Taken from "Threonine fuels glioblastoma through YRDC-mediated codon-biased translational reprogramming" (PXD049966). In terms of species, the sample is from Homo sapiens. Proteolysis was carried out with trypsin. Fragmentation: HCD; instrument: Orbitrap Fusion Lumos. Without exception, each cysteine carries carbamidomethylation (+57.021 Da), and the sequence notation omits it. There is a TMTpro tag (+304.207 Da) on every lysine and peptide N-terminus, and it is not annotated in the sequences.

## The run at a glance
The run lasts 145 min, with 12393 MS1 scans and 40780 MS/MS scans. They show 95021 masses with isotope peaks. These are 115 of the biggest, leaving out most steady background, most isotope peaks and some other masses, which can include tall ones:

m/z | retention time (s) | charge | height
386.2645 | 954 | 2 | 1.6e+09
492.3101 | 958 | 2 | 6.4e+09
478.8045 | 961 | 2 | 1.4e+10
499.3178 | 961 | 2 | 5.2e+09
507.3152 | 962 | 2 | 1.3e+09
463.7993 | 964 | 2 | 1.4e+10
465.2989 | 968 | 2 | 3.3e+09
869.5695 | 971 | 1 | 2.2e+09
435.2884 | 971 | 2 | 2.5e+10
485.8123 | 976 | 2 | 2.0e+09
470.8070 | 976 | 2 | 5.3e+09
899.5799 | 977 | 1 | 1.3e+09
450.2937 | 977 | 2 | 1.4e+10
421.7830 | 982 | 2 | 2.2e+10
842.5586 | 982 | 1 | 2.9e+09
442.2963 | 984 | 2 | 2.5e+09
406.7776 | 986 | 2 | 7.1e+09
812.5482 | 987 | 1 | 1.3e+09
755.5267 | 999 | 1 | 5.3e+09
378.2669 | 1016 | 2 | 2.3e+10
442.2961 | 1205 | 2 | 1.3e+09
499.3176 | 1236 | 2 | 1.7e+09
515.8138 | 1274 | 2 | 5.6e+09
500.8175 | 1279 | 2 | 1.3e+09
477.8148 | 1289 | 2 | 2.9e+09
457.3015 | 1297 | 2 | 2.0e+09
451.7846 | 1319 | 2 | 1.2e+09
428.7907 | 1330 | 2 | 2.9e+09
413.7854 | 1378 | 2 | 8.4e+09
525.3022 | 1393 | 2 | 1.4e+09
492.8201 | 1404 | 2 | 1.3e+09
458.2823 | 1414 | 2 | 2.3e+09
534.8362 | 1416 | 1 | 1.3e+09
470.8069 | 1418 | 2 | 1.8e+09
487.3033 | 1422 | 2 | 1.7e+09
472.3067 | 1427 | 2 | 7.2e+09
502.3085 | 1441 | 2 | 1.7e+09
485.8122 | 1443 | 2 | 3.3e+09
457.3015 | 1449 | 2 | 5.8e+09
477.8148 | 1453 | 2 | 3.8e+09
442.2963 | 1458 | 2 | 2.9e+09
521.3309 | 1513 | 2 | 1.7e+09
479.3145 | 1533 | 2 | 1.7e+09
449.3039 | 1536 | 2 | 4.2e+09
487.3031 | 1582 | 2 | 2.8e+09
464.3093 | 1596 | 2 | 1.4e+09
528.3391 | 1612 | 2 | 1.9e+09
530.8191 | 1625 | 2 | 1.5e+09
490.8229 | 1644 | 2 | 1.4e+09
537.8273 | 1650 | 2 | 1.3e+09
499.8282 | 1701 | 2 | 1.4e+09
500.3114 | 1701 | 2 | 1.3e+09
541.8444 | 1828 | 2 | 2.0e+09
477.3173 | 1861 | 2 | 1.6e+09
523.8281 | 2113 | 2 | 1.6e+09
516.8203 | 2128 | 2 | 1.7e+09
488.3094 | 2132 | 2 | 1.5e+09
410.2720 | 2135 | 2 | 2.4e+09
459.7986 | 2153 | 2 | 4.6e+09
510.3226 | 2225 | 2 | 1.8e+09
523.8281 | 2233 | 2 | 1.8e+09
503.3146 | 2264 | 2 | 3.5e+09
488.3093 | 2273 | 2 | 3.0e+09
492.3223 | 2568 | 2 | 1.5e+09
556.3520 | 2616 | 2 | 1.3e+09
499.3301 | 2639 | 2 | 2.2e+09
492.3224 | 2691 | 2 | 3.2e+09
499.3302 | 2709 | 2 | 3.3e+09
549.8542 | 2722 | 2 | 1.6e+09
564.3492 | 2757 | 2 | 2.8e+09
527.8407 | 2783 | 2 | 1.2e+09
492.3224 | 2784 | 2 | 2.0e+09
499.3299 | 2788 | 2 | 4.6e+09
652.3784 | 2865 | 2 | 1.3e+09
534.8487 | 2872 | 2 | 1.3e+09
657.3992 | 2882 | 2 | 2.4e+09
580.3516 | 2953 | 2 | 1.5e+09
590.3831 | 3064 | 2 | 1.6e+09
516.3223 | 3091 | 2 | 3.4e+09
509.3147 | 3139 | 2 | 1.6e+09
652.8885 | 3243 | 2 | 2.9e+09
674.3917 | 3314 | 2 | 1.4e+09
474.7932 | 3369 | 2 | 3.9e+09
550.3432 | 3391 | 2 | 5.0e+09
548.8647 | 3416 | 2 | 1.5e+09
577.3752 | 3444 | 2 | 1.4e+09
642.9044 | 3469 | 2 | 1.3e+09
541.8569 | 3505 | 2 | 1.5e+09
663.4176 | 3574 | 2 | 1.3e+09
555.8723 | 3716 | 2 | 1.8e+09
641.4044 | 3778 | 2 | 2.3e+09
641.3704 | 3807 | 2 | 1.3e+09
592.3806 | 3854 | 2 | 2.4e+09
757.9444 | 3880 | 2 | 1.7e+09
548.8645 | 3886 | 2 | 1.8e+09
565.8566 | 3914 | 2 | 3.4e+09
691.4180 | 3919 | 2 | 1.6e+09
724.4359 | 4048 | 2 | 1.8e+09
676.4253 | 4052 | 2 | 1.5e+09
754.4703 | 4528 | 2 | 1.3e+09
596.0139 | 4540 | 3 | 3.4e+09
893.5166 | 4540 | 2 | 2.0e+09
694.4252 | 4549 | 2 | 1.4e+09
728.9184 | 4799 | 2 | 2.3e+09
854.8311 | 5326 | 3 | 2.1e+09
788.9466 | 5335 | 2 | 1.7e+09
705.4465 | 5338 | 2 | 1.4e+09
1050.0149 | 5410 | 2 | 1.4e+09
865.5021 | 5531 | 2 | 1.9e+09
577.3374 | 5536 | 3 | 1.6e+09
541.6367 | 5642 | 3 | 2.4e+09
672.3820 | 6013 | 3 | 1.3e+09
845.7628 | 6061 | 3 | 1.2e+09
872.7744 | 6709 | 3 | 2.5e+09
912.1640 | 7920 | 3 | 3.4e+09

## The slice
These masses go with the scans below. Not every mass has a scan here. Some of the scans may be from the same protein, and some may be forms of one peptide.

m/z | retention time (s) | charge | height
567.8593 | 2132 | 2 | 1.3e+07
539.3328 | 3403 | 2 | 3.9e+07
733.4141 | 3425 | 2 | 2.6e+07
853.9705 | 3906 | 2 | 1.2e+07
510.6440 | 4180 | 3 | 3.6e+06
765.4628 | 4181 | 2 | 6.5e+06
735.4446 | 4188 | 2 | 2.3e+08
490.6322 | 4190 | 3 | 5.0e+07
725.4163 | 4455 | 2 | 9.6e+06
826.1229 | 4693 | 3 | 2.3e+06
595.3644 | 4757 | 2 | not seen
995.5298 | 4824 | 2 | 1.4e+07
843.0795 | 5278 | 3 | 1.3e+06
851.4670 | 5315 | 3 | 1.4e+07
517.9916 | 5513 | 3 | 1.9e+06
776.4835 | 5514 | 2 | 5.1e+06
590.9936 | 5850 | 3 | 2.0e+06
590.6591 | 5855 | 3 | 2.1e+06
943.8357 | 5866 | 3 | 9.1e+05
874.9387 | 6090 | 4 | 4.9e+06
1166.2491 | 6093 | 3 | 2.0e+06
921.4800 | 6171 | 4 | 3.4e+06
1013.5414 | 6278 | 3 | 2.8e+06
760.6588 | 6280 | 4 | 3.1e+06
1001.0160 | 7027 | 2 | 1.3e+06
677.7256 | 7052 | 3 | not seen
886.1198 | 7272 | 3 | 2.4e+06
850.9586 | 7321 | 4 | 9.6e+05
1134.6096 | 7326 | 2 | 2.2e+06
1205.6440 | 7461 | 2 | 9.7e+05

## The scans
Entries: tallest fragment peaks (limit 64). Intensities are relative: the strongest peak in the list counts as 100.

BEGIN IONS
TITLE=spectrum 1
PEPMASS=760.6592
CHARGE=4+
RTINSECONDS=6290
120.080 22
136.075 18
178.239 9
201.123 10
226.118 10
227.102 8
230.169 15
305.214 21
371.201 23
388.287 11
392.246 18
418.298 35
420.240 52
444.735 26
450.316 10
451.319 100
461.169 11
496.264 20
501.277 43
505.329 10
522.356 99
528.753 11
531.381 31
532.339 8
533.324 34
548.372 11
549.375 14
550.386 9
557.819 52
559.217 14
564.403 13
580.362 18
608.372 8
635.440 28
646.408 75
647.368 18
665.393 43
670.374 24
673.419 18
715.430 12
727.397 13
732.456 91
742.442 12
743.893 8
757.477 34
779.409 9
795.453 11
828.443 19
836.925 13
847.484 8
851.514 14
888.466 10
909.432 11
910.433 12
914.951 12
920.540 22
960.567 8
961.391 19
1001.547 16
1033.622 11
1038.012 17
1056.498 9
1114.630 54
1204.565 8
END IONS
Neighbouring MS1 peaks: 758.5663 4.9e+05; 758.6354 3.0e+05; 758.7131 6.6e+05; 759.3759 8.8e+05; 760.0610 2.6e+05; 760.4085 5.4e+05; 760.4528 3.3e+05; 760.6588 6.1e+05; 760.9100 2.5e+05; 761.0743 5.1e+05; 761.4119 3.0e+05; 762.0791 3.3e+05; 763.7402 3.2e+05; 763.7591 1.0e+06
Matched peaks:
120.08	imm. F
305.21	tag ion
371.20	b4²⁺
444.74	b5²⁺
451.32	y1
501.28	b6²⁺
505.33	y2-NH3
522.36	y2
557.82	b7²⁺
559.22	int PQM[Oxidation]AD
635.44	y3
670.37	b9²⁺
743.89	b10²⁺
779.41	b11²⁺
836.93	b12²⁺
851.51	y5
888.47	b5
914.95	b14-H2O²⁺
1001.55	b6
1038.01	b16²⁺
1114.63	b7
Possible identities: {"NGQHFIIPQM[Oxidation]ADSSLDLSELAK at M+1": "firm, 99%"}
From: ARF GTPase-activating protein GIT2 (GIT2, Q14161)

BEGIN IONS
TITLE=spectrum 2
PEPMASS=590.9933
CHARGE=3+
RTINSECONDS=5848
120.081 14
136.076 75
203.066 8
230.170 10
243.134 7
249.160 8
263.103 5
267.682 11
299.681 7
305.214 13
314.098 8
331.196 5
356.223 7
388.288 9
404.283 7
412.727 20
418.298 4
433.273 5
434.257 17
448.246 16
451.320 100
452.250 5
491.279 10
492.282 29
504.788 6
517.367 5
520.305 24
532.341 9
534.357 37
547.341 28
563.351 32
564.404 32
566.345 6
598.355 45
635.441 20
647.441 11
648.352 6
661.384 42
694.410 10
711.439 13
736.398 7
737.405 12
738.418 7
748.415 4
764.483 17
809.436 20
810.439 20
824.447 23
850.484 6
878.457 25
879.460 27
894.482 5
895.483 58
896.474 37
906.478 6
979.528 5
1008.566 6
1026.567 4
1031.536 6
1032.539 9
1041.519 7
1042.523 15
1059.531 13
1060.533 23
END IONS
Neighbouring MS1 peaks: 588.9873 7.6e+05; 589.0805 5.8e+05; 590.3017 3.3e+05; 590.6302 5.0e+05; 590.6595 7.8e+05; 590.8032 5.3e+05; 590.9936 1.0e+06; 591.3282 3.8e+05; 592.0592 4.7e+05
Matched peaks:
120.08	imm. F
136.08	imm. Y
267.68	y2-CH4SO²⁺
299.68	y2²⁺
305.21	tag ion
356.22	y3²⁺
434.26	b1
451.32	y1
534.36	y2-CH4SO
547.34	b2
598.36	y2
647.44	y3-CH4SO
694.41	b3
711.44	y3
809.44	b4
810.44	b4 iso1
878.46	b5-H2O
879.46	b5-H2O iso1
896.47	b5
1031.54	a6
1032.54	a6 iso1
1041.52	b6-H2O
1042.52	b6-H2O iso1
1059.53	b6
1060.53	b6 iso1
Possible identities: {"EIFDSYIM[Oxidation]K at M+1": "firm, 99%"}
From: Beta-adrenergic receptor kinase 1 (GRK2, P25098)

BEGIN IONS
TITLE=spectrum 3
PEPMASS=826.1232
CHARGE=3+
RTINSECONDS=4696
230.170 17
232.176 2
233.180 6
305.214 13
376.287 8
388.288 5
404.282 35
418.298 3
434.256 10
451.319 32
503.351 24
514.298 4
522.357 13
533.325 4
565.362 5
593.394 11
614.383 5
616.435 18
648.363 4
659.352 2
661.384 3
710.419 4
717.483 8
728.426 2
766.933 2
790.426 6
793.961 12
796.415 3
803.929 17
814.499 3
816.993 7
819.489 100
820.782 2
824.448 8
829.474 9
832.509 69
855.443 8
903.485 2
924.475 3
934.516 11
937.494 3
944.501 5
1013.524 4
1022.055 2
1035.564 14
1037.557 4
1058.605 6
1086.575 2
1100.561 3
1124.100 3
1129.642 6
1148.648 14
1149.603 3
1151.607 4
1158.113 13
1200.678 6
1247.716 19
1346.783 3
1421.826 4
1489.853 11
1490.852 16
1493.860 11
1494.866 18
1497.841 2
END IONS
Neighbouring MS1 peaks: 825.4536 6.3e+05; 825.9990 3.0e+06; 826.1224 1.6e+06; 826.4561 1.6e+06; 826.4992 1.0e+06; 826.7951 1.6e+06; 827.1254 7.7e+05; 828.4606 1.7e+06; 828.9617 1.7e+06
Matched peaks:
305.21	tag ion
434.26	b1
451.32	y1
533.33	b2
565.36	y2
661.38	b3
710.42	y3-H2O
728.43	y3
766.93	b7²⁺
790.43	b4
824.45	b8²⁺
829.47	y4
937.49	b5
944.50	y5
1013.52	b11²⁺
1022.06	y11²⁺
1100.56	b6
Possible identities: {"EVQEFYKDTYNK": "good, 90%"}
From: CD9 antigen (CD9, P21926)
Looks chimeric with: VVLTDPEAAK (2+), giving b2 503.35, y2 522.36, y3 593.39, b3 616.44, b4 717.48, y5 819.49, b5 832.51, y6 934.52, y7 1035.56, b7 1058.61, b8 1129.64, y8 1148.65, b9 1200.68, y9 1247.72

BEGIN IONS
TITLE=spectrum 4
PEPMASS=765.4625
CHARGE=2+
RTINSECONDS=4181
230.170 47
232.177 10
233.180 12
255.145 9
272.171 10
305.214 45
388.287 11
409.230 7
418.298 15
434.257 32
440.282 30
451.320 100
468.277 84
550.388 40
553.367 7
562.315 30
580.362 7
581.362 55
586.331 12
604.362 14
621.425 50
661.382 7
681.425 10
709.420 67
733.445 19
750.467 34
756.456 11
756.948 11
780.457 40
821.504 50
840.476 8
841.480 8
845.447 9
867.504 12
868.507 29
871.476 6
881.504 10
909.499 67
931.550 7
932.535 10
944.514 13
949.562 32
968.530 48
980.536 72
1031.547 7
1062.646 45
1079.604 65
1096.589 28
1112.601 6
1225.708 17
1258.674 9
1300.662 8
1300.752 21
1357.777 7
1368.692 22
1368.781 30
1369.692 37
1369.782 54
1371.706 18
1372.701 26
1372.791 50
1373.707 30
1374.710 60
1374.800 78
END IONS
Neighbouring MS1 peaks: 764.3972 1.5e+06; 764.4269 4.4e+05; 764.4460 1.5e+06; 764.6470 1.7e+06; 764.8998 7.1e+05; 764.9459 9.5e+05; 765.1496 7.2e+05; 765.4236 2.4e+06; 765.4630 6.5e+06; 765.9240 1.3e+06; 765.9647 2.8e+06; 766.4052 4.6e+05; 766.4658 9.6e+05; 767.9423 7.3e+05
Matched peaks:
305.21	tag ion
440.28	a1
451.32	y1
468.28	b1
550.39	y2
553.37	a2
581.36	b2
621.43	y3
681.43	a3
709.42	b3
733.45	y4-NH3
750.47	y4
756.46	p-H2O²⁺
756.95	p-NH3²⁺
780.46	b4
821.50	y5
881.50	a5
909.50	b5
931.55	y6-H2O
932.54	y6-NH3
949.56	y6
980.54	b6
1062.65	y7
1079.60	b7
Possible identities: {"YLQAEAVK": "firm, 99%"}
From: Sentrin-specific protease 3 (SENP3, Q9H4L4)
Looks chimeric with: EQPWVSVQPR (2+), giving y2 272.17, b2 562.32, y5 586.33, b4 845.45, y7 871.48, b5 944.51, y8 968.53, b6 1031.55, y9 1096.59, b8 1258.67

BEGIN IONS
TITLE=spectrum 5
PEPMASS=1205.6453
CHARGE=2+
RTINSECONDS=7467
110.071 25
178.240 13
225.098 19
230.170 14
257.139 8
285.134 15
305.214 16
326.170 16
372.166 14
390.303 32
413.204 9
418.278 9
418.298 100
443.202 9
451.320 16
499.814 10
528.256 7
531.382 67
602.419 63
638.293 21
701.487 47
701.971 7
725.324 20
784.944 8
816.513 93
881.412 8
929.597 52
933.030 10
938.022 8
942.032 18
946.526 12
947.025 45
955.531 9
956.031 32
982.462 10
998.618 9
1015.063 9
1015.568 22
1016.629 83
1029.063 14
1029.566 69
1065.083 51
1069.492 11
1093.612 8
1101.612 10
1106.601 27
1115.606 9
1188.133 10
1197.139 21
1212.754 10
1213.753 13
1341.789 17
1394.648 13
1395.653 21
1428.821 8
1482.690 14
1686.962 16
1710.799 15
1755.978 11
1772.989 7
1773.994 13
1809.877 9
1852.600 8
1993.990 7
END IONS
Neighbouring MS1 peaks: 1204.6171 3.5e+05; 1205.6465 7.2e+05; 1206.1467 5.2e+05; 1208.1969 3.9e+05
Matched peaks:
110.07	imm. H
225.10	int SH
257.14	int HF-CO
285.13	int HF
305.21	tag ion
326.17	int PVE
372.17	int SHF
390.30	a1
413.20	int DISP
418.30	b1
443.20	int SHFA
531.38	b2
602.42	b3
638.29	y5
701.49	b4
725.32	y6
816.51	b5
881.41	y8
929.60	b6
946.53	b16-H2O²⁺
955.53	b16²⁺
982.46	y9
998.62	b7-H2O
1016.63	b7
1029.06	b17²⁺
1069.49	y10
1197.14	p-NH3²⁺
1212.75	b9
1213.75	b9 iso1
1341.79	b10
1394.65	y13
1395.65	y13 iso1
1428.82	b11
1772.99	b15
1773.99	b15 iso1
Possible identities: {"LIAVDISPVESTGVSHFATY": "firm, 99%"}
From: sn-1-specific diacylglycerol lipase ABHD11 (ABHD11, Q8NFV4)

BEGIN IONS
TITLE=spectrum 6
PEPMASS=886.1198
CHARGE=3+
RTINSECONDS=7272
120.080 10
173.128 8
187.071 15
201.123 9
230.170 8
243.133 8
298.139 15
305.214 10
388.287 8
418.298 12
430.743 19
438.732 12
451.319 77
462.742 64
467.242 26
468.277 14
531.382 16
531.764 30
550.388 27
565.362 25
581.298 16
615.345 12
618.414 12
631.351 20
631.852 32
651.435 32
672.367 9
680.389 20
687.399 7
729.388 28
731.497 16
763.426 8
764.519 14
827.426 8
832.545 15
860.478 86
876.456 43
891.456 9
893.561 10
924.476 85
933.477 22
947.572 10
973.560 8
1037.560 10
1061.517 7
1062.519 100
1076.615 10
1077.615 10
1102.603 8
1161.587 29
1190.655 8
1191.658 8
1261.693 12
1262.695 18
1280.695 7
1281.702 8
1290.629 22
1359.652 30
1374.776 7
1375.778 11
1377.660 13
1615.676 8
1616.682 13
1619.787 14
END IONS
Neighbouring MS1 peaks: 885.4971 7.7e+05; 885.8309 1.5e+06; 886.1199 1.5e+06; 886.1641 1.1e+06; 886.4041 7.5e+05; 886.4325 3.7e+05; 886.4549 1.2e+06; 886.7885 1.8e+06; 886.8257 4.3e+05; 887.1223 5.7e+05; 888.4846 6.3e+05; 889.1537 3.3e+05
Matched peaks:
120.08	imm. F
173.13	int SI-CO
187.07	int GE
201.12	int SI
243.13	int IE
305.21	tag ion
430.74	y5-CH4SO²⁺
451.32	y1
462.74	y5²⁺
468.28	b1
565.36	y2
615.35	b2
672.37	b3
680.39	y3
729.39	b4
763.43	y4-CH4SO
827.43	y4
860.48	y5-CH4SO
876.46	b5
924.48	y5
933.48	b6
973.56	y6-CH4SO
1037.56	y6
1062.52	b7
1102.60	y7-CH4SO
1161.59	b8
1290.63	b9
1359.65	b10-H2O
1377.66	b10
1619.79	b12
Possible identities: {"YFGGFGEVESIELPM[Oxidation]DNK": "firm, 99%"}
From: Heterogeneous nuclear ribonucleoprotein D0 (HNRNPD, Q14103)

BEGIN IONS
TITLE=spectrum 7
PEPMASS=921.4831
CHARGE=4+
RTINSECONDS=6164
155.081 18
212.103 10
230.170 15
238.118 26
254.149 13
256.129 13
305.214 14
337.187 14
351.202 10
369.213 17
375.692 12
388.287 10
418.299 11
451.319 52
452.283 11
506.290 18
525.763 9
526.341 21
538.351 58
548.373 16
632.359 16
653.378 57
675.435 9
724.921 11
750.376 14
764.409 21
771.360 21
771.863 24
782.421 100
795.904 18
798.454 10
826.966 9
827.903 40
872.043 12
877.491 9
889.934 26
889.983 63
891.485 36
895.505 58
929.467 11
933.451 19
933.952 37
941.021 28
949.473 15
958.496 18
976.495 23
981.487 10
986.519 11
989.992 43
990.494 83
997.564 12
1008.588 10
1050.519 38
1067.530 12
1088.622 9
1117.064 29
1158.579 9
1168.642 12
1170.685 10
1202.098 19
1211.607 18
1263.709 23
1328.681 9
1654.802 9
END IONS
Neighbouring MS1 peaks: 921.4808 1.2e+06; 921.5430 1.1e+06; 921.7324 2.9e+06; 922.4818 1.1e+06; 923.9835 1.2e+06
Matched peaks:
155.08	int PG
212.10	int PN
238.12	int PGT-H2O
254.15	int PGV
256.13	int PGT
305.21	tag ion
369.21	int PGTL
451.32	y1
506.29	b2
538.35	y2
632.36	y9²⁺
653.38	y3
750.38	b4
764.41	y4-H2O
771.36	b11²⁺
771.86	b11²⁺ iso1
782.42	y4
827.90	b12²⁺
877.49	y5-H2O
895.51	y5
933.45	b14²⁺
933.95	b14²⁺ iso1
949.47	b6
981.49	b15-NH3²⁺
986.52	b7-CH4SO
989.99	b15²⁺
990.49	b15²⁺ iso1
1008.59	y6
1050.52	b7
1158.58	b19-NH3²⁺
1202.10	b20-NH3²⁺
1263.71	y9
1654.80	b12
Possible identities: {"NSPM[Oxidation]AQTPPCHLPNIPGVTSPGTLIEDSK": "firm, 99%"}
From: Eukaryotic translation initiation factor 4E-binding protein 2 (EIF4EBP2, Q13542)

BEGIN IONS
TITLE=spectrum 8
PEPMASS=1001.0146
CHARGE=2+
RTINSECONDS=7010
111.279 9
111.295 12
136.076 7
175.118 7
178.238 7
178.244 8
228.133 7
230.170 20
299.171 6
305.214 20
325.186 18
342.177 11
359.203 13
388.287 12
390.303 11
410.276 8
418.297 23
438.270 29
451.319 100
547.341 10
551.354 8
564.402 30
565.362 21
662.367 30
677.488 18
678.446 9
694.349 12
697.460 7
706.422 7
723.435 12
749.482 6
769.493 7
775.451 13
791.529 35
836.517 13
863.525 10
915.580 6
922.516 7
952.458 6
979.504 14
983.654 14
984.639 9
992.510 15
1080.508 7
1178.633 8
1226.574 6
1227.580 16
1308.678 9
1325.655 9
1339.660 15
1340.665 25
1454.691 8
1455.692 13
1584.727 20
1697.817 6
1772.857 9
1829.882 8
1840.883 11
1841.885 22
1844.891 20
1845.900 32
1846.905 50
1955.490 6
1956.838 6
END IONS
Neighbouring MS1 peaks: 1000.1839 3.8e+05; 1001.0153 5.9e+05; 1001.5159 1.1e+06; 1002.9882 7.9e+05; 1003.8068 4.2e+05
Matched peaks:
175.12	y1
305.21	tag ion
342.18	y3-NH3
359.20	y3
390.30	a1
418.30	b1
547.34	b2
662.37	b3
694.35	y6
775.45	b4
922.52	b5
1178.63	b7
1226.57	y10
1339.66	y11
1454.69	y12
1455.69	y12 iso1
Possible identities: {"LEDIFQQEFSTPSR": "firm, 99%"}
From: Sentrin-specific protease 3 (SENP3, Q9H4L4)

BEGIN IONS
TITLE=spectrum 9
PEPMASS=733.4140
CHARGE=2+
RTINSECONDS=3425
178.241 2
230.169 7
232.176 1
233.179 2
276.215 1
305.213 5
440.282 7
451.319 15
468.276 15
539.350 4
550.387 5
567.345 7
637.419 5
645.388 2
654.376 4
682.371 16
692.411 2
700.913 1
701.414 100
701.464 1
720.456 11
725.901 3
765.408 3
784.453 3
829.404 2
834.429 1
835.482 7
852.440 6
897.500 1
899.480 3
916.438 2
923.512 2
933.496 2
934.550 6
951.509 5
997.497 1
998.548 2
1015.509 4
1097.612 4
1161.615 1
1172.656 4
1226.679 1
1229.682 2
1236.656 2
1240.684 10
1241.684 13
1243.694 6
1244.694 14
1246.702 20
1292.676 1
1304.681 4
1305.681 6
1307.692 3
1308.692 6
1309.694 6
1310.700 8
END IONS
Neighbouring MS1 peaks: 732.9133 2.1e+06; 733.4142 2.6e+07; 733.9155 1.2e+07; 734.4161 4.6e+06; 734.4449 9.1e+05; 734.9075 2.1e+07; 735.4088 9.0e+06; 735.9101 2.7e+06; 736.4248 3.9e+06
Matched peaks:
305.21	tag ion
440.28	a1
451.32	y1
468.28	b1
539.35	a2
550.39	y2
567.35	b2
637.42	y3
654.38	a3
682.37	b3
701.41	p-CH4SO²⁺
720.46	y4-CH4SO
765.41	b4-CH4SO
784.45	y4
829.40	b4
835.48	y5-CH4SO
852.44	b5-CH4SO
899.48	y5
916.44	b5
934.55	y6-CH4SO
951.51	b6-CH4SO
997.50	b6-H2O
998.55	y6
1015.51	b6
Possible identities: {"YVDM[Oxidation]SVK": "firm, 99%"}
From: ATP synthase peripheral stalk subunit OSCP, mitochondrial (ATP5PO, P48047)

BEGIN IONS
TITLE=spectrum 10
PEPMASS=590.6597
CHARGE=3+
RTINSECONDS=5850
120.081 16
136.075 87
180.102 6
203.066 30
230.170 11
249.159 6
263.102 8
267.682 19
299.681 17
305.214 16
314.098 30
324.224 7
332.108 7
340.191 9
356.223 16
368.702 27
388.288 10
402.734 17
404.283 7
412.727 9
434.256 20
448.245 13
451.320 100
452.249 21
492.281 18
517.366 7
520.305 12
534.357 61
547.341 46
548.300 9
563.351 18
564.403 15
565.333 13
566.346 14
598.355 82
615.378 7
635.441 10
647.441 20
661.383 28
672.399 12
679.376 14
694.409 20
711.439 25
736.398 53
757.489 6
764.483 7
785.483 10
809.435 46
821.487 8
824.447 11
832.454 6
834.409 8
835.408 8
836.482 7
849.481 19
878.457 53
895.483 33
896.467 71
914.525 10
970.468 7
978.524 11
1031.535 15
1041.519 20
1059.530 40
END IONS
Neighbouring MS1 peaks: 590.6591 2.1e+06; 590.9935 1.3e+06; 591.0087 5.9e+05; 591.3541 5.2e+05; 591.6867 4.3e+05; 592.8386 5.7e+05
Matched peaks:
120.08	imm. F
136.08	imm. Y
203.07	int DS
263.10	int FD
267.68	y2-CH4SO²⁺
299.68	y2²⁺
305.21	tag ion
324.22	y3-CH4SO²⁺
356.22	y3²⁺
434.26	b1
451.32	y1
534.36	y2-CH4SO
547.34	b2
598.36	y2
647.44	y3-CH4SO
694.41	b3
711.44	y3
809.44	b4
878.46	b5-H2O
896.47	b5
1031.54	a6
1041.52	b6-H2O
1059.53	b6
Possible identities: {"EIFDSYIM[Oxidation]K": "firm, 99%"}
From: Beta-adrenergic receptor kinase 1 (GRK2, P25098)

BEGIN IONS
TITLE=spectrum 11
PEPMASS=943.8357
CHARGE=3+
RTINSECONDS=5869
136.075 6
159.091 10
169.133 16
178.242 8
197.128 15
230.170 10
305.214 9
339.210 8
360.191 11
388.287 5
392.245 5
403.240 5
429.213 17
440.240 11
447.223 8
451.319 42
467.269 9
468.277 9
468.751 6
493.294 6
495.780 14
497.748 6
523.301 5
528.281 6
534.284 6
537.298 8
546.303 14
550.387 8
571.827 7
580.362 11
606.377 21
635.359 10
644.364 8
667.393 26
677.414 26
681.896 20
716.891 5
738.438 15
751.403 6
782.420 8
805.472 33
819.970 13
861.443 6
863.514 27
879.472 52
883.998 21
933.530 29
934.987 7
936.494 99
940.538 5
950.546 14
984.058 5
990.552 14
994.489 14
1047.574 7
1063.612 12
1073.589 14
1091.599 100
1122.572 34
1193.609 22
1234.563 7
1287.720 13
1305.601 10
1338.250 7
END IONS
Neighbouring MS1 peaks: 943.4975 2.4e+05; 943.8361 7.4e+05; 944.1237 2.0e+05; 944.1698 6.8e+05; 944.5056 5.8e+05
Matched peaks:
136.08	imm. Y
159.09	imm. W
169.13	int PV-CO
197.13	int PV
305.21	tag ion
360.19	int PVY
392.25	b1
440.24	y5²⁺
447.22	int PVYS
451.32	y1
468.75	y6²⁺
493.29	b2
580.36	y2
606.38	b3
667.39	y3
677.41	b4
782.42	y4
805.47	b5
861.44	y13-NH3²⁺
879.47	y5
933.53	b6
936.49	y6
990.55	b7
1063.61	a8
1073.59	b8-H2O
1091.60	b8
1122.57	y7
1193.61	y8
1287.72	b10
Possible identities: {"STLAQQGTPVYSVAWGPDSEK": "firm, 99%"}
From: Intraflagellar transport protein 80 homolog (IFT80, Q9P2H3)

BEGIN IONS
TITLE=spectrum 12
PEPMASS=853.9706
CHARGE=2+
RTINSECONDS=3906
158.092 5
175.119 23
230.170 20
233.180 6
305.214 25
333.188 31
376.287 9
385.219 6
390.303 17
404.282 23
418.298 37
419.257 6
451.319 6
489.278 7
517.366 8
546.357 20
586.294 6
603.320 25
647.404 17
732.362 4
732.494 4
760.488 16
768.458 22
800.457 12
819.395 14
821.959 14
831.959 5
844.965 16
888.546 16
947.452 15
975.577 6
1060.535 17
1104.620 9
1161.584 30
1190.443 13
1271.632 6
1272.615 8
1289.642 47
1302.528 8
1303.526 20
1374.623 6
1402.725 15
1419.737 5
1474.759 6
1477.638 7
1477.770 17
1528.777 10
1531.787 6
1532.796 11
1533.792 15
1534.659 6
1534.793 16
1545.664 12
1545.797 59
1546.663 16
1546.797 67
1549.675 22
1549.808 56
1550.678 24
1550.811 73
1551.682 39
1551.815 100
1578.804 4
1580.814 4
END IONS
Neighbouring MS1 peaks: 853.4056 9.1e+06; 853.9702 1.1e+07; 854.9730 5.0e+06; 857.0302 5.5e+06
Matched peaks:
158.09	y1-NH3
175.12	y1
305.21	tag ion
385.22	y3-NH3
390.30	a1
418.30	b1
489.28	y4
546.36	b2
586.29	y5-NH3
603.32	y5
647.40	b3
732.36	y6
732.49	a4
760.49	b4
819.40	y7
844.97	p-H2O²⁺
888.55	b5
947.45	y8
975.58	b6
1060.54	y9
1104.62	b7
1161.58	y10
1271.63	y11-H2O
1272.62	y11-NH3
1289.64	y11
1419.74	b10
Possible identities: {"LQTLQSENSNLR": "firm, 99%"}
From: ARF GTPase-activating protein GIT2 (GIT2, Q14161)

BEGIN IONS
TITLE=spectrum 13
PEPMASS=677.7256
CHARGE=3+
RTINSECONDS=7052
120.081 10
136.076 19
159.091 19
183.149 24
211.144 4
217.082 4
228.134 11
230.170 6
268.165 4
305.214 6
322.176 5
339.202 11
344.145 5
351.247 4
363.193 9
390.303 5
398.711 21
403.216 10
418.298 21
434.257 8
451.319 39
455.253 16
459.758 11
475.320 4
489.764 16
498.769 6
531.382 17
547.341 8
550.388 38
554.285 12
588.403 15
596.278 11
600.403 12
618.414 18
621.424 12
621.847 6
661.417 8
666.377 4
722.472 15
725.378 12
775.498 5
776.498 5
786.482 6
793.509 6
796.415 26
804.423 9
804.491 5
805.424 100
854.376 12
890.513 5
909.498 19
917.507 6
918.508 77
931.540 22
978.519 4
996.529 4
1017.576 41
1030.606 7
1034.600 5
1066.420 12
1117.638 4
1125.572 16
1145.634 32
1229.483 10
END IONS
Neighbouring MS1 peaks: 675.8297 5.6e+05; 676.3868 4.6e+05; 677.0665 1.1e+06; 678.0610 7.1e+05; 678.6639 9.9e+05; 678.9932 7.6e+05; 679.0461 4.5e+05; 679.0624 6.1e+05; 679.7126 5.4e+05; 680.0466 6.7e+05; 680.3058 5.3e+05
Matched peaks:
136.08	imm. Y
305.21	tag ion
451.32	y1
550.39	y2
621.42	y3
722.47	y4
725.38	b3
775.50	y5-H2O
793.51	y5
796.42	b4
909.50	b5
978.52	b6-H2O
996.53	b6
1125.57	b7
Possible identities: {"YQEALSELATAVK": "firm, 99%"}
From: Protein C1orf43 (C1orf43, Q9BWL3)

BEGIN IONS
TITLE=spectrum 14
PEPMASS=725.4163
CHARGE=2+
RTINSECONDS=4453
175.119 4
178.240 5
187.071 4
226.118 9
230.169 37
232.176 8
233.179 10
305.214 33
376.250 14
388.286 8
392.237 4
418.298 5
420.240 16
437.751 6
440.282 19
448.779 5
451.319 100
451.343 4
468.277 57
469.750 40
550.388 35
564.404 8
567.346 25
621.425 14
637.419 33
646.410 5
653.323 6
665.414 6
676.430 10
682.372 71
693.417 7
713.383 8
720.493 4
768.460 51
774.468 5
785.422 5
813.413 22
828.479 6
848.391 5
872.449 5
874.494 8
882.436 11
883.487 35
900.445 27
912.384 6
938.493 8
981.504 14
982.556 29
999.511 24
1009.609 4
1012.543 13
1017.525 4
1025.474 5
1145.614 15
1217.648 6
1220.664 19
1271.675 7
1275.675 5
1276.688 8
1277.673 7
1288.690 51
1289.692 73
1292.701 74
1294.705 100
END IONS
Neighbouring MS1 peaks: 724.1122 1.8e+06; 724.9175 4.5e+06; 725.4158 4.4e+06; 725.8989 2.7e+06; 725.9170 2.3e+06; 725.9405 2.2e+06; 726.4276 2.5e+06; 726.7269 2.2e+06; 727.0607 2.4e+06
Against scan 9, this peptide measures about 16.00 Da lighter. The peaks in common include scan 9's b1, b2, b3, y1, y2 and y3. Shifted by that mass: scan 9's b4 to 813.41, b5 to 900.45, b6 to 999.51, y4 to 768.46, y5 to 883.49.
Matched peaks:
305.21	tag ion
440.28	a1
451.32	y1
468.28	b1
550.39	y2
567.35	b2
637.42	y3
682.37	b3
768.46	y4
785.42	a4
813.41	b4
872.45	a5
882.44	b5-H2O
883.49	y5
900.45	b5
981.50	b6-H2O
982.56	y6
999.51	b6
Possible identities: {"YVDMSVK": "firm, 99%"}
From: ATP synthase peripheral stalk subunit OSCP, mitochondrial (ATP5PO, P48047)

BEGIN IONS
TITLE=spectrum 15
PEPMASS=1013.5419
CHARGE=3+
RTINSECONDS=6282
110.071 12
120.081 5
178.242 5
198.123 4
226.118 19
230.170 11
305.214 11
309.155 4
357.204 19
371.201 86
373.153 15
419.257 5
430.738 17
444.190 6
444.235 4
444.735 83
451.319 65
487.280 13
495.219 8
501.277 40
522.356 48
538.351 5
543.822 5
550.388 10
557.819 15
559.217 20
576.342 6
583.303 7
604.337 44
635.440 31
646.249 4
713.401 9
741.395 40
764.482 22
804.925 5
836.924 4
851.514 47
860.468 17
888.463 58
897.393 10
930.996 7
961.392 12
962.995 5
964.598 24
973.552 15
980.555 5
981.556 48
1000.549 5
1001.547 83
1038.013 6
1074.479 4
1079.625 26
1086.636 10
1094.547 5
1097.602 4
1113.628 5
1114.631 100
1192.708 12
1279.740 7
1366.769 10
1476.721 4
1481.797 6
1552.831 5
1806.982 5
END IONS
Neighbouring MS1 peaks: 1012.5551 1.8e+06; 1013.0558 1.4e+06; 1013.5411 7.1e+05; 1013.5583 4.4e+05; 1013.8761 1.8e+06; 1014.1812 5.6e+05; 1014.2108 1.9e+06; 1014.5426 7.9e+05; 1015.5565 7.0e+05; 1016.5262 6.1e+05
Matched peaks:
110.07	imm. H
120.08	imm. F
198.12	int PQ-CO
226.12	int PQ
305.21	tag ion
371.20	b4²⁺
373.15	int PQM[Oxidation]
419.26	b1
444.19	int PQM[Oxidation]A
444.74	b5²⁺
451.32	y1
501.28	b6²⁺
522.36	y2
557.82	b7²⁺
559.22	int PQM[Oxidation]AD
576.34	a3
604.34	b3
635.44	y3
646.25	int PQM[Oxidation]ADS
713.40	a4
741.40	b4
764.48	y4
836.92	b12²⁺
851.51	y5
860.47	a5
888.46	b5
931.00	y15-CH4SO²⁺
963.00	y15²⁺
964.60	y6
973.55	a6
1001.55	b6
1038.01	b16²⁺
1079.63	y7
1086.64	a7
1094.55	b17²⁺
1097.60	b7-NH3
1114.63	b7
1192.71	y8
1279.74	y9
1366.77	y10
1481.80	y11
1552.83	y12
Possible identities: {"NGQHFIIPQM[Oxidation]ADSSLDLSELAK": "firm, 99%"}
From: ARF GTPase-activating protein GIT2 (GIT2, Q14161)

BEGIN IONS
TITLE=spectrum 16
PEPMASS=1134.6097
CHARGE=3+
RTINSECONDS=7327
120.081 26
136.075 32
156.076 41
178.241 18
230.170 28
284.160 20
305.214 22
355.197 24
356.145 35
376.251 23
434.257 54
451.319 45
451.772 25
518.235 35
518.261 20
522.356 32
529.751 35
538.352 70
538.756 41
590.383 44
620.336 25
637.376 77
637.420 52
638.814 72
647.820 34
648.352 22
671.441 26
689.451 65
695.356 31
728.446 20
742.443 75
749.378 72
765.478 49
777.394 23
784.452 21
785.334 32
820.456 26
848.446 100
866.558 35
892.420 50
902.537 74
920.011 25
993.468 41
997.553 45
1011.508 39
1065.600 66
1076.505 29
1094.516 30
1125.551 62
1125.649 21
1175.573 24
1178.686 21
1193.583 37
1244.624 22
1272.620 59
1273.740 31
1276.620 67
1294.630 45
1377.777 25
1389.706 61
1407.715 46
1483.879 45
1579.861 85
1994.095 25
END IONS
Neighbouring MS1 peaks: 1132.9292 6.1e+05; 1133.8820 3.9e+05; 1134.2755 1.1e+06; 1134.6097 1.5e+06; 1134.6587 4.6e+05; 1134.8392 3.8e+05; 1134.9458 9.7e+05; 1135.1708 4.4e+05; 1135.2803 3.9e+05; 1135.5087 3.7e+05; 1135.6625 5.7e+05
Matched peaks:
136.08	imm. Y
305.21	tag ion
355.20	int PSAV
434.26	b1
451.32	y1
451.77	y5²⁺
518.26	int PSAVY
538.35	y2
637.42	y3
648.35	b3
765.48	y4
777.39	b4
820.46	y11²⁺
892.42	b5
902.54	y5
993.47	b6
997.55	y15²⁺
1065.60	y6
1076.51	b7-H2O
1094.52	b7
1175.57	b8-H2O
1178.69	y7
1193.58	b8
1276.62	b9-H2O
1294.63	b9
1377.78	y9
1389.71	b10-H2O
1407.72	b10
1994.10	y15
Possible identities: {"EVDEDTTVTIPSAVYVAQLYHQVSK at M+1": "firm, 99%"}
From: Kinetochore protein Spc24 (SPC24, Q8NBT2)

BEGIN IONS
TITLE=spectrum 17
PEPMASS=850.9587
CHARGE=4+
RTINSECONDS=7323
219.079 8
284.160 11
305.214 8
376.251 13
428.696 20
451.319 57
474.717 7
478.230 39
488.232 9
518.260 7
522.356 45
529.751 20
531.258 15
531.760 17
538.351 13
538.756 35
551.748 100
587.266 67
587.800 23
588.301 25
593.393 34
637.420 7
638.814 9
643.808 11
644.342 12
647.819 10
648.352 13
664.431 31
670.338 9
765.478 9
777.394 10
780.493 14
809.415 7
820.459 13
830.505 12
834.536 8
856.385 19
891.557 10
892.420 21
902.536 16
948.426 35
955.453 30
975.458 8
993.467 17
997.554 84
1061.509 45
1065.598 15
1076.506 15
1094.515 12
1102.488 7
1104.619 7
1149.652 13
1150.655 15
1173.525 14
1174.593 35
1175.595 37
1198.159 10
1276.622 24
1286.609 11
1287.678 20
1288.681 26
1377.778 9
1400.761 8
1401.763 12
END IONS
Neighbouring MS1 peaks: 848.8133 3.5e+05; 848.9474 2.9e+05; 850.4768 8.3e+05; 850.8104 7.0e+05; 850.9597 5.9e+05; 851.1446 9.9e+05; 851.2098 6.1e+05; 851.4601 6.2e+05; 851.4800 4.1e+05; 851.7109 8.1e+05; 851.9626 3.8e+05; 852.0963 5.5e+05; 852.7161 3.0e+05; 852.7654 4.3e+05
Matched peaks:
305.21	tag ion
451.32	y1
518.26	int PSAVY
538.35	y2
637.42	y3
648.35	b3
765.48	y4
777.39	b4
820.46	y11²⁺
892.42	b5
902.54	y5
975.46	b6-H2O
993.47	b6
997.55	y15²⁺
1065.60	y6
1076.51	b7-H2O
1094.52	b7
1104.62	y17²⁺
1276.62	b9-H2O
1377.78	y9
Possible identities: {"EVDEDTTVTIPSAVYVAQLYHQVSK": "firm, 99%"}
From: Kinetochore protein Spc24 (SPC24, Q8NBT2)
Looks chimeric with: SYDYDLIIIGGGSGGLAAAK (3+), giving y2 522.36, y3 593.39, y4 664.43, b3 670.34, y6 834.54, y7 891.56, b5 948.43, b6 1061.51, y11 1149.65, b7 1174.59, b8 1287.68, b9 1400.76

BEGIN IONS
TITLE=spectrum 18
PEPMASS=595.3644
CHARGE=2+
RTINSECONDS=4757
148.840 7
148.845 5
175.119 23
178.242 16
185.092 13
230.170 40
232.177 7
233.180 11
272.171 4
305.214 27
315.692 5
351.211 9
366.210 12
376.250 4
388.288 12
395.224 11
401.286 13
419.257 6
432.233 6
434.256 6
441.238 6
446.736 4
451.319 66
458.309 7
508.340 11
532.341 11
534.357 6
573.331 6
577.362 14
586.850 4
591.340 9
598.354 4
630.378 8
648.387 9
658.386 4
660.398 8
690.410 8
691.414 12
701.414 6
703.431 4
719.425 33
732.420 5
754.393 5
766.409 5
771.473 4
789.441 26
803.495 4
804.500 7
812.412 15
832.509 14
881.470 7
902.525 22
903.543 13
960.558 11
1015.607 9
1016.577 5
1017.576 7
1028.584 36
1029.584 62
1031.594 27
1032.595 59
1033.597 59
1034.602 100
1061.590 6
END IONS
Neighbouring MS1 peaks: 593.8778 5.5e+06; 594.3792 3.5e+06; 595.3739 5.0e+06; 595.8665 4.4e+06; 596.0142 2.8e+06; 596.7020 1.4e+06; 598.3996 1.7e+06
Matched peaks:
175.12	y1
305.21	tag ion
401.29	y3
419.26	b1
532.34	b2
586.85	p-NH3²⁺
658.39	y5
660.40	b3
771.47	y6
789.44	b4
902.53	b5
1015.61	b6
Possible identities: {"NIQELLR": "good, 85%", "another sequence or form": "speculative, 15%"}
From: ARF GTPase-activating protein GIT2 (GIT2, Q14161) (or a close relative)
Looks chimeric with: EITALAPSTM[Oxidation]K (3+), giving y1 451.32, y2 598.35, b3 648.39, b4 719.43, b5 832.51, b6 903.54

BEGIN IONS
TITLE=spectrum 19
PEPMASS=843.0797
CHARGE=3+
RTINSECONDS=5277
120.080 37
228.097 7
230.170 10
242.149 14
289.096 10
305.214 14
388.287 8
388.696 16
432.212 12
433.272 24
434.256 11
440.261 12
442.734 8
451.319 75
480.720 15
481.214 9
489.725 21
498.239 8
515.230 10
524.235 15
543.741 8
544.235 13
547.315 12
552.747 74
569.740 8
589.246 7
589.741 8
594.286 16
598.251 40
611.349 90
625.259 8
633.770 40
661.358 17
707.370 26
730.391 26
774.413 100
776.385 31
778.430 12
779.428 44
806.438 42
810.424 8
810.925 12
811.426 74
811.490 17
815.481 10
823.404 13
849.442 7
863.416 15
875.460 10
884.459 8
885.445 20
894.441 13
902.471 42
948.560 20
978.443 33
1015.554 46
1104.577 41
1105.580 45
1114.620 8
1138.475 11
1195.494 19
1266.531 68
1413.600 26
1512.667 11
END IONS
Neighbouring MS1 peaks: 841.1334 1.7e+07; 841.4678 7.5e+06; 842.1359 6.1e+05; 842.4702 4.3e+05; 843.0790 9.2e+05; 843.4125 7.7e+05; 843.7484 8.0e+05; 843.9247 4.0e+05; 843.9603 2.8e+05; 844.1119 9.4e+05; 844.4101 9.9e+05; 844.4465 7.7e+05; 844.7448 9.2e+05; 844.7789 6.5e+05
Matched peaks:
120.08	imm. F
242.15	int LQ
289.10	int CGA
305.21	tag ion
433.27	b1
451.32	y1
547.32	b2
611.35	y2
661.36	b3
774.41	y3
776.39	b4
863.42	b5
884.46	y4-H2O
885.45	y4-NH3
902.47	y4
978.44	b6
1015.55	y5
1114.62	y6
1138.48	b7
1195.49	b8
1266.53	b9
1413.60	b10
1512.67	b11
Possible identities: {"QNNDSDCGAFVLQYCK": "firm, 99%"}
From: Sentrin-specific protease 3 (SENP3, Q9H4L4)

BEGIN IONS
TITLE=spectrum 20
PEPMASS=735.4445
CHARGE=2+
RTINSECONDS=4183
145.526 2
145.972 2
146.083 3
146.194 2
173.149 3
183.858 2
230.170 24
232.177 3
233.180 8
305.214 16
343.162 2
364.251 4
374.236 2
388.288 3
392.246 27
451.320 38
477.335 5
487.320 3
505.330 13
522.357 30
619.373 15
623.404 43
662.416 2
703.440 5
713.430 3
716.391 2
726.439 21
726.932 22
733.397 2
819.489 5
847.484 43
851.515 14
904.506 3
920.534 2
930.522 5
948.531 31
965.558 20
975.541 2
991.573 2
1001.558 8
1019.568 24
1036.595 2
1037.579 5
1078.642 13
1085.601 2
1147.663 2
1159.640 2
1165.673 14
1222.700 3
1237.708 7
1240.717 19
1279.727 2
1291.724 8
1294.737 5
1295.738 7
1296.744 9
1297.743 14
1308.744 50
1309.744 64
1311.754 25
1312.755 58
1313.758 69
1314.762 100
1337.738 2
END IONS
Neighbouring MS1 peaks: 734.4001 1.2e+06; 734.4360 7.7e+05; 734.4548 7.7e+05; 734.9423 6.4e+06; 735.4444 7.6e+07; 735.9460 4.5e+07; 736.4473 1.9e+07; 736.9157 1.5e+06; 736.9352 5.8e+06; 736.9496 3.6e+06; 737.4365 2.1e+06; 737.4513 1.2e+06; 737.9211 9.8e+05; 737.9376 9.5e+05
Matched peaks:
305.21	tag ion
343.16	int LND
364.25	a1
392.25	b1
451.32	y1
477.34	a2
487.32	b2-H2O
505.33	b2
522.36	y2
619.37	b3
623.40	y3
716.39	b4-H2O
726.44	p-H2O²⁺
726.93	p-NH3²⁺
819.49	a5
847.48	b5
851.52	y5
920.53	a6
930.52	b6-H2O
948.53	b6
965.56	y6
991.57	a7
1001.56	b7-H2O
1019.57	b7
1078.64	y7
Possible identities: {"SLNDITAK": "firm, 98%"}
From: ATP synthase peripheral stalk subunit OSCP, mitochondrial (ATP5PO, P48047)

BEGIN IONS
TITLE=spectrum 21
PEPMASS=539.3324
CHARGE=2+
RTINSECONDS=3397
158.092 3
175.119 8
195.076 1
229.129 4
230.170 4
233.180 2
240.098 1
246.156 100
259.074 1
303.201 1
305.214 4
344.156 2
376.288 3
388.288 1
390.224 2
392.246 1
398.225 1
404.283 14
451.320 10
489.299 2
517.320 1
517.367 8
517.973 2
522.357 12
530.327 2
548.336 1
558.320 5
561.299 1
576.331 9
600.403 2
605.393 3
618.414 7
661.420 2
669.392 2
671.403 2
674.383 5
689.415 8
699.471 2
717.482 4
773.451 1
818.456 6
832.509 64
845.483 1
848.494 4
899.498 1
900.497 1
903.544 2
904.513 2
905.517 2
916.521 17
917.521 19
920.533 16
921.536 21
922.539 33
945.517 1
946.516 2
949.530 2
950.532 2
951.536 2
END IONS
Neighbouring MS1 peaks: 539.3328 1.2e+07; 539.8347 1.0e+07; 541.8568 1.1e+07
Matched peaks:
158.09	y1-NH3
175.12	y1
229.13	y2-NH3
246.16	y2
305.21	tag ion
344.16	y3-NH3
376.29	a1
404.28	b1
517.37	b2
530.33	p-H2O²⁺
561.30	y5
600.40	b3-H2O
618.41	b3
674.38	y6
699.47	b4-H2O
717.48	b4
832.51	b5
903.54	b6
Possible identities: {"VLTVDAR": "firm, 99%"}
From: sn-1-specific diacylglycerol lipase ABHD11 (ABHD11, Q8NFV4)

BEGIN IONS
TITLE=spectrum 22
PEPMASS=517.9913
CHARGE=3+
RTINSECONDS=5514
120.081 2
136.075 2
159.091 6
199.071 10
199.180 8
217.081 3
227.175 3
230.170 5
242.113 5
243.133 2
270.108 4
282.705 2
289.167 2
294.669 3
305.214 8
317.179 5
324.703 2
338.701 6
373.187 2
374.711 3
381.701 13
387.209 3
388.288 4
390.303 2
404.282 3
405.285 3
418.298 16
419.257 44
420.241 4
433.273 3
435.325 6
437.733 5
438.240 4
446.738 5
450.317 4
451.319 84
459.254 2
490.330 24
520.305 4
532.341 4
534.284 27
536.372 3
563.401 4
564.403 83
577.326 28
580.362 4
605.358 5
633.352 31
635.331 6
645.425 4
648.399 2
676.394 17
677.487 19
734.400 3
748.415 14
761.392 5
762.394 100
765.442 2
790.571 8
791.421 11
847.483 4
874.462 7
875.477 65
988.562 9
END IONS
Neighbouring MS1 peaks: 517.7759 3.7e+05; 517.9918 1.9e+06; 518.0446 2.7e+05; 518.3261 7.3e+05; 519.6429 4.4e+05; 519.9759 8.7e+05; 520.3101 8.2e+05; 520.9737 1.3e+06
Matched peaks:
199.18	int LI-CO
227.18	int LI
243.13	int EL
282.71	y2²⁺
305.21	tag ion
420.24	b1
451.32	y1
534.28	b2
564.40	y2
605.36	a3
633.35	b3
677.49	y3
734.40	a4
762.39	b4
790.57	y4
847.48	a5
875.48	b5
988.56	b6
Possible identities: {"DNVELILK": "firm, 99%"}
From: ARF GTPase-activating protein GIT2 (GIT2, Q14161)

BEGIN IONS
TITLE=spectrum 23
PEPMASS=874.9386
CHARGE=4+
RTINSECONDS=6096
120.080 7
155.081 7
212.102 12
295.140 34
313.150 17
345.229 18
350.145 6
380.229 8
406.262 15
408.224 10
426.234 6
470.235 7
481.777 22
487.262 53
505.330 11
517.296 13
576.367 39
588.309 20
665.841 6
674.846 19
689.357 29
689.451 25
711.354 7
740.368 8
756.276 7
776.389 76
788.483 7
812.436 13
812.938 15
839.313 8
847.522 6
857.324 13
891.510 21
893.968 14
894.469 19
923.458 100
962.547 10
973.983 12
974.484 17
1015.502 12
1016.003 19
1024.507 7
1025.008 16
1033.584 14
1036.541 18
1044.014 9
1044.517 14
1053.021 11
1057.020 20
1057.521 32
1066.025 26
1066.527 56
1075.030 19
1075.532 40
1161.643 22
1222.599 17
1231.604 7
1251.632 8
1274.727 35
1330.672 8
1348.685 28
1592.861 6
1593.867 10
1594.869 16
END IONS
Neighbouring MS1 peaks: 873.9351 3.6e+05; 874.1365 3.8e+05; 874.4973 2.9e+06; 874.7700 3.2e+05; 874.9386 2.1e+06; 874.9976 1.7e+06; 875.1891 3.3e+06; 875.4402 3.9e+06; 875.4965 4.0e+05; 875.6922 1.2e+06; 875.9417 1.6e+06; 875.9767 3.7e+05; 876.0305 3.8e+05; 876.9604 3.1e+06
Matched peaks:
120.08	imm. F
155.08	int PG
212.10	int PGG
313.15	int TPGG
350.15	int PHD
406.26	b1
426.23	int PGGTL
470.24	y5-NH3
487.26	y5
505.33	b2
576.37	b3
588.31	y6
665.84	y14-H2O²⁺
674.85	y14²⁺
689.36	y7
689.45	b4
776.39	y8
812.44	b13²⁺
812.94	b13²⁺ iso1
891.51	b6
893.97	b14²⁺
894.47	b14²⁺ iso1
923.46	y9
962.55	b7
973.98	b15²⁺
974.48	b15²⁺ iso1
1015.50	b16-H2O²⁺
1016.00	b16-NH3²⁺
1024.51	b16²⁺
1025.01	b16²⁺ iso1
1033.58	b8
1036.54	y10
1066.03	b17-H2O²⁺
1066.53	b17-NH3²⁺
1075.03	b17²⁺
1075.53	b17²⁺ iso1
1161.64	b9
1222.60	b21-NH3²⁺
1251.63	y13
1274.73	b10
1330.67	y14-H2O
1348.69	y14
Possible identities: {"TVAISDAAQLPHDYCTTPGGTLFSTTPGGTR": "firm, 99%"}
From: Eukaryotic translation initiation factor 4E-binding protein 2 (EIF4EBP2, Q13542)

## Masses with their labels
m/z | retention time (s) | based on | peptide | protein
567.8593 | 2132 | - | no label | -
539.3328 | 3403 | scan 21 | VLTVDAR | ABHD11
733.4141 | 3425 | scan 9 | YVDM[Oxidation]SVK | ATP5PO
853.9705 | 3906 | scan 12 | LQTLQSENSNLR | GIT2
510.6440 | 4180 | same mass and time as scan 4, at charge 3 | YLQAEAVK | SENP3
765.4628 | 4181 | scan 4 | YLQAEAVK | SENP3
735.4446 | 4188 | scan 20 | SLNDITAK | ATP5PO
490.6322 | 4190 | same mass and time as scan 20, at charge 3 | SLNDITAK | ATP5PO
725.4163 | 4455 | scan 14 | YVDMSVK | ATP5PO
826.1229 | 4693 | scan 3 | EVQEFYKDTYNK | CD9
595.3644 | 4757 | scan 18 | NIQELLR | GIT2 (or a close relative)
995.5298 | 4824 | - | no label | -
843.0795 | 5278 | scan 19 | QNNDSDCGAFVLQYCK | SENP3
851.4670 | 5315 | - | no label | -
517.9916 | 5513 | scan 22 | DNVELILK | GIT2
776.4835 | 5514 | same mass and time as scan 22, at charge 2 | DNVELILK | GIT2
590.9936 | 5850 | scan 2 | EIFDSYIM[Oxidation]K at M+1 | GRK2
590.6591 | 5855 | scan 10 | EIFDSYIM[Oxidation]K | GRK2
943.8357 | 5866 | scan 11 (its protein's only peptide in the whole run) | STLAQQGTPVYSVAWGPDSEK | IFT80 (rests on one peptide)
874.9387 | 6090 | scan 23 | TVAISDAAQLPHDYCTTPGGTLFSTTPGGTR | EIF4EBP2
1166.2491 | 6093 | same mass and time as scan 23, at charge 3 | TVAISDAAQLPHDYCTTPGGTLFSTTPGGTR | EIF4EBP2
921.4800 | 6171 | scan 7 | NSPM[Oxidation]AQTPPCHLPNIPGVTSPGTLIEDSK | EIF4EBP2
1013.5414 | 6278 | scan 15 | NGQHFIIPQM[Oxidation]ADSSLDLSELAK | GIT2
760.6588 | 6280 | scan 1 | NGQHFIIPQM[Oxidation]ADSSLDLSELAK at M+1 | GIT2
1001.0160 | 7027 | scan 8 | LEDIFQQEFSTPSR | SENP3
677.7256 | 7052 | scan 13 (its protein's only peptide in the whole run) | YQEALSELATAVK | C1orf43 (rests on one peptide)
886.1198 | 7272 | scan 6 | YFGGFGEVESIELPM[Oxidation]DNK | HNRNPD
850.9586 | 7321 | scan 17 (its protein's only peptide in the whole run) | EVDEDTTVTIPSAVYVAQLYHQVSK | SPC24 (rests on one peptide)
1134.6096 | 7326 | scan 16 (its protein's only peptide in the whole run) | EVDEDTTVTIPSAVYVAQLYHQVSK at M+1 | SPC24 (rests on one peptide)
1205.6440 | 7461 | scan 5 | LIAVDISPVESTGVSHFATY | ABHD11

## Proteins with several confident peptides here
- Scans 1, 12, 15, 18 and 22: 4 peptides of ARF GTPase-activating protein GIT2 (GIT2, Q14161). These scans cover residues 243-264, 367-374, 465-476 and 653-659 of its 759 residues. 1 of the peptides could also come from a close relative.
- Scans 4, 8 and 19: 3 peptides of Sentrin-specific protease 3 (SENP3, Q9H4L4). These scans cover residues 343-356, 498-505 and 526-541 of its 574 residues.
- Scans 5 and 21: 2 peptides of sn-1-specific diacylglycerol lipase ABHD11 (ABHD11, Q8NFV4). These scans cover residues 88-94 and 152-171 of its 306 residues.
- Scans 7 and 23: 2 peptides of Eukaryotic translation initiation factor 4E-binding protein 2 (EIF4EBP2, Q13542). These scans cover residues 21-51 and 64-92 of its 120 residues.
- Scans 9, 14 and 20: 2 peptides of ATP synthase peripheral stalk subunit OSCP, mitochondrial (ATP5PO, P48047). These scans cover residues 91-98 and 193-199 of its 213 residues.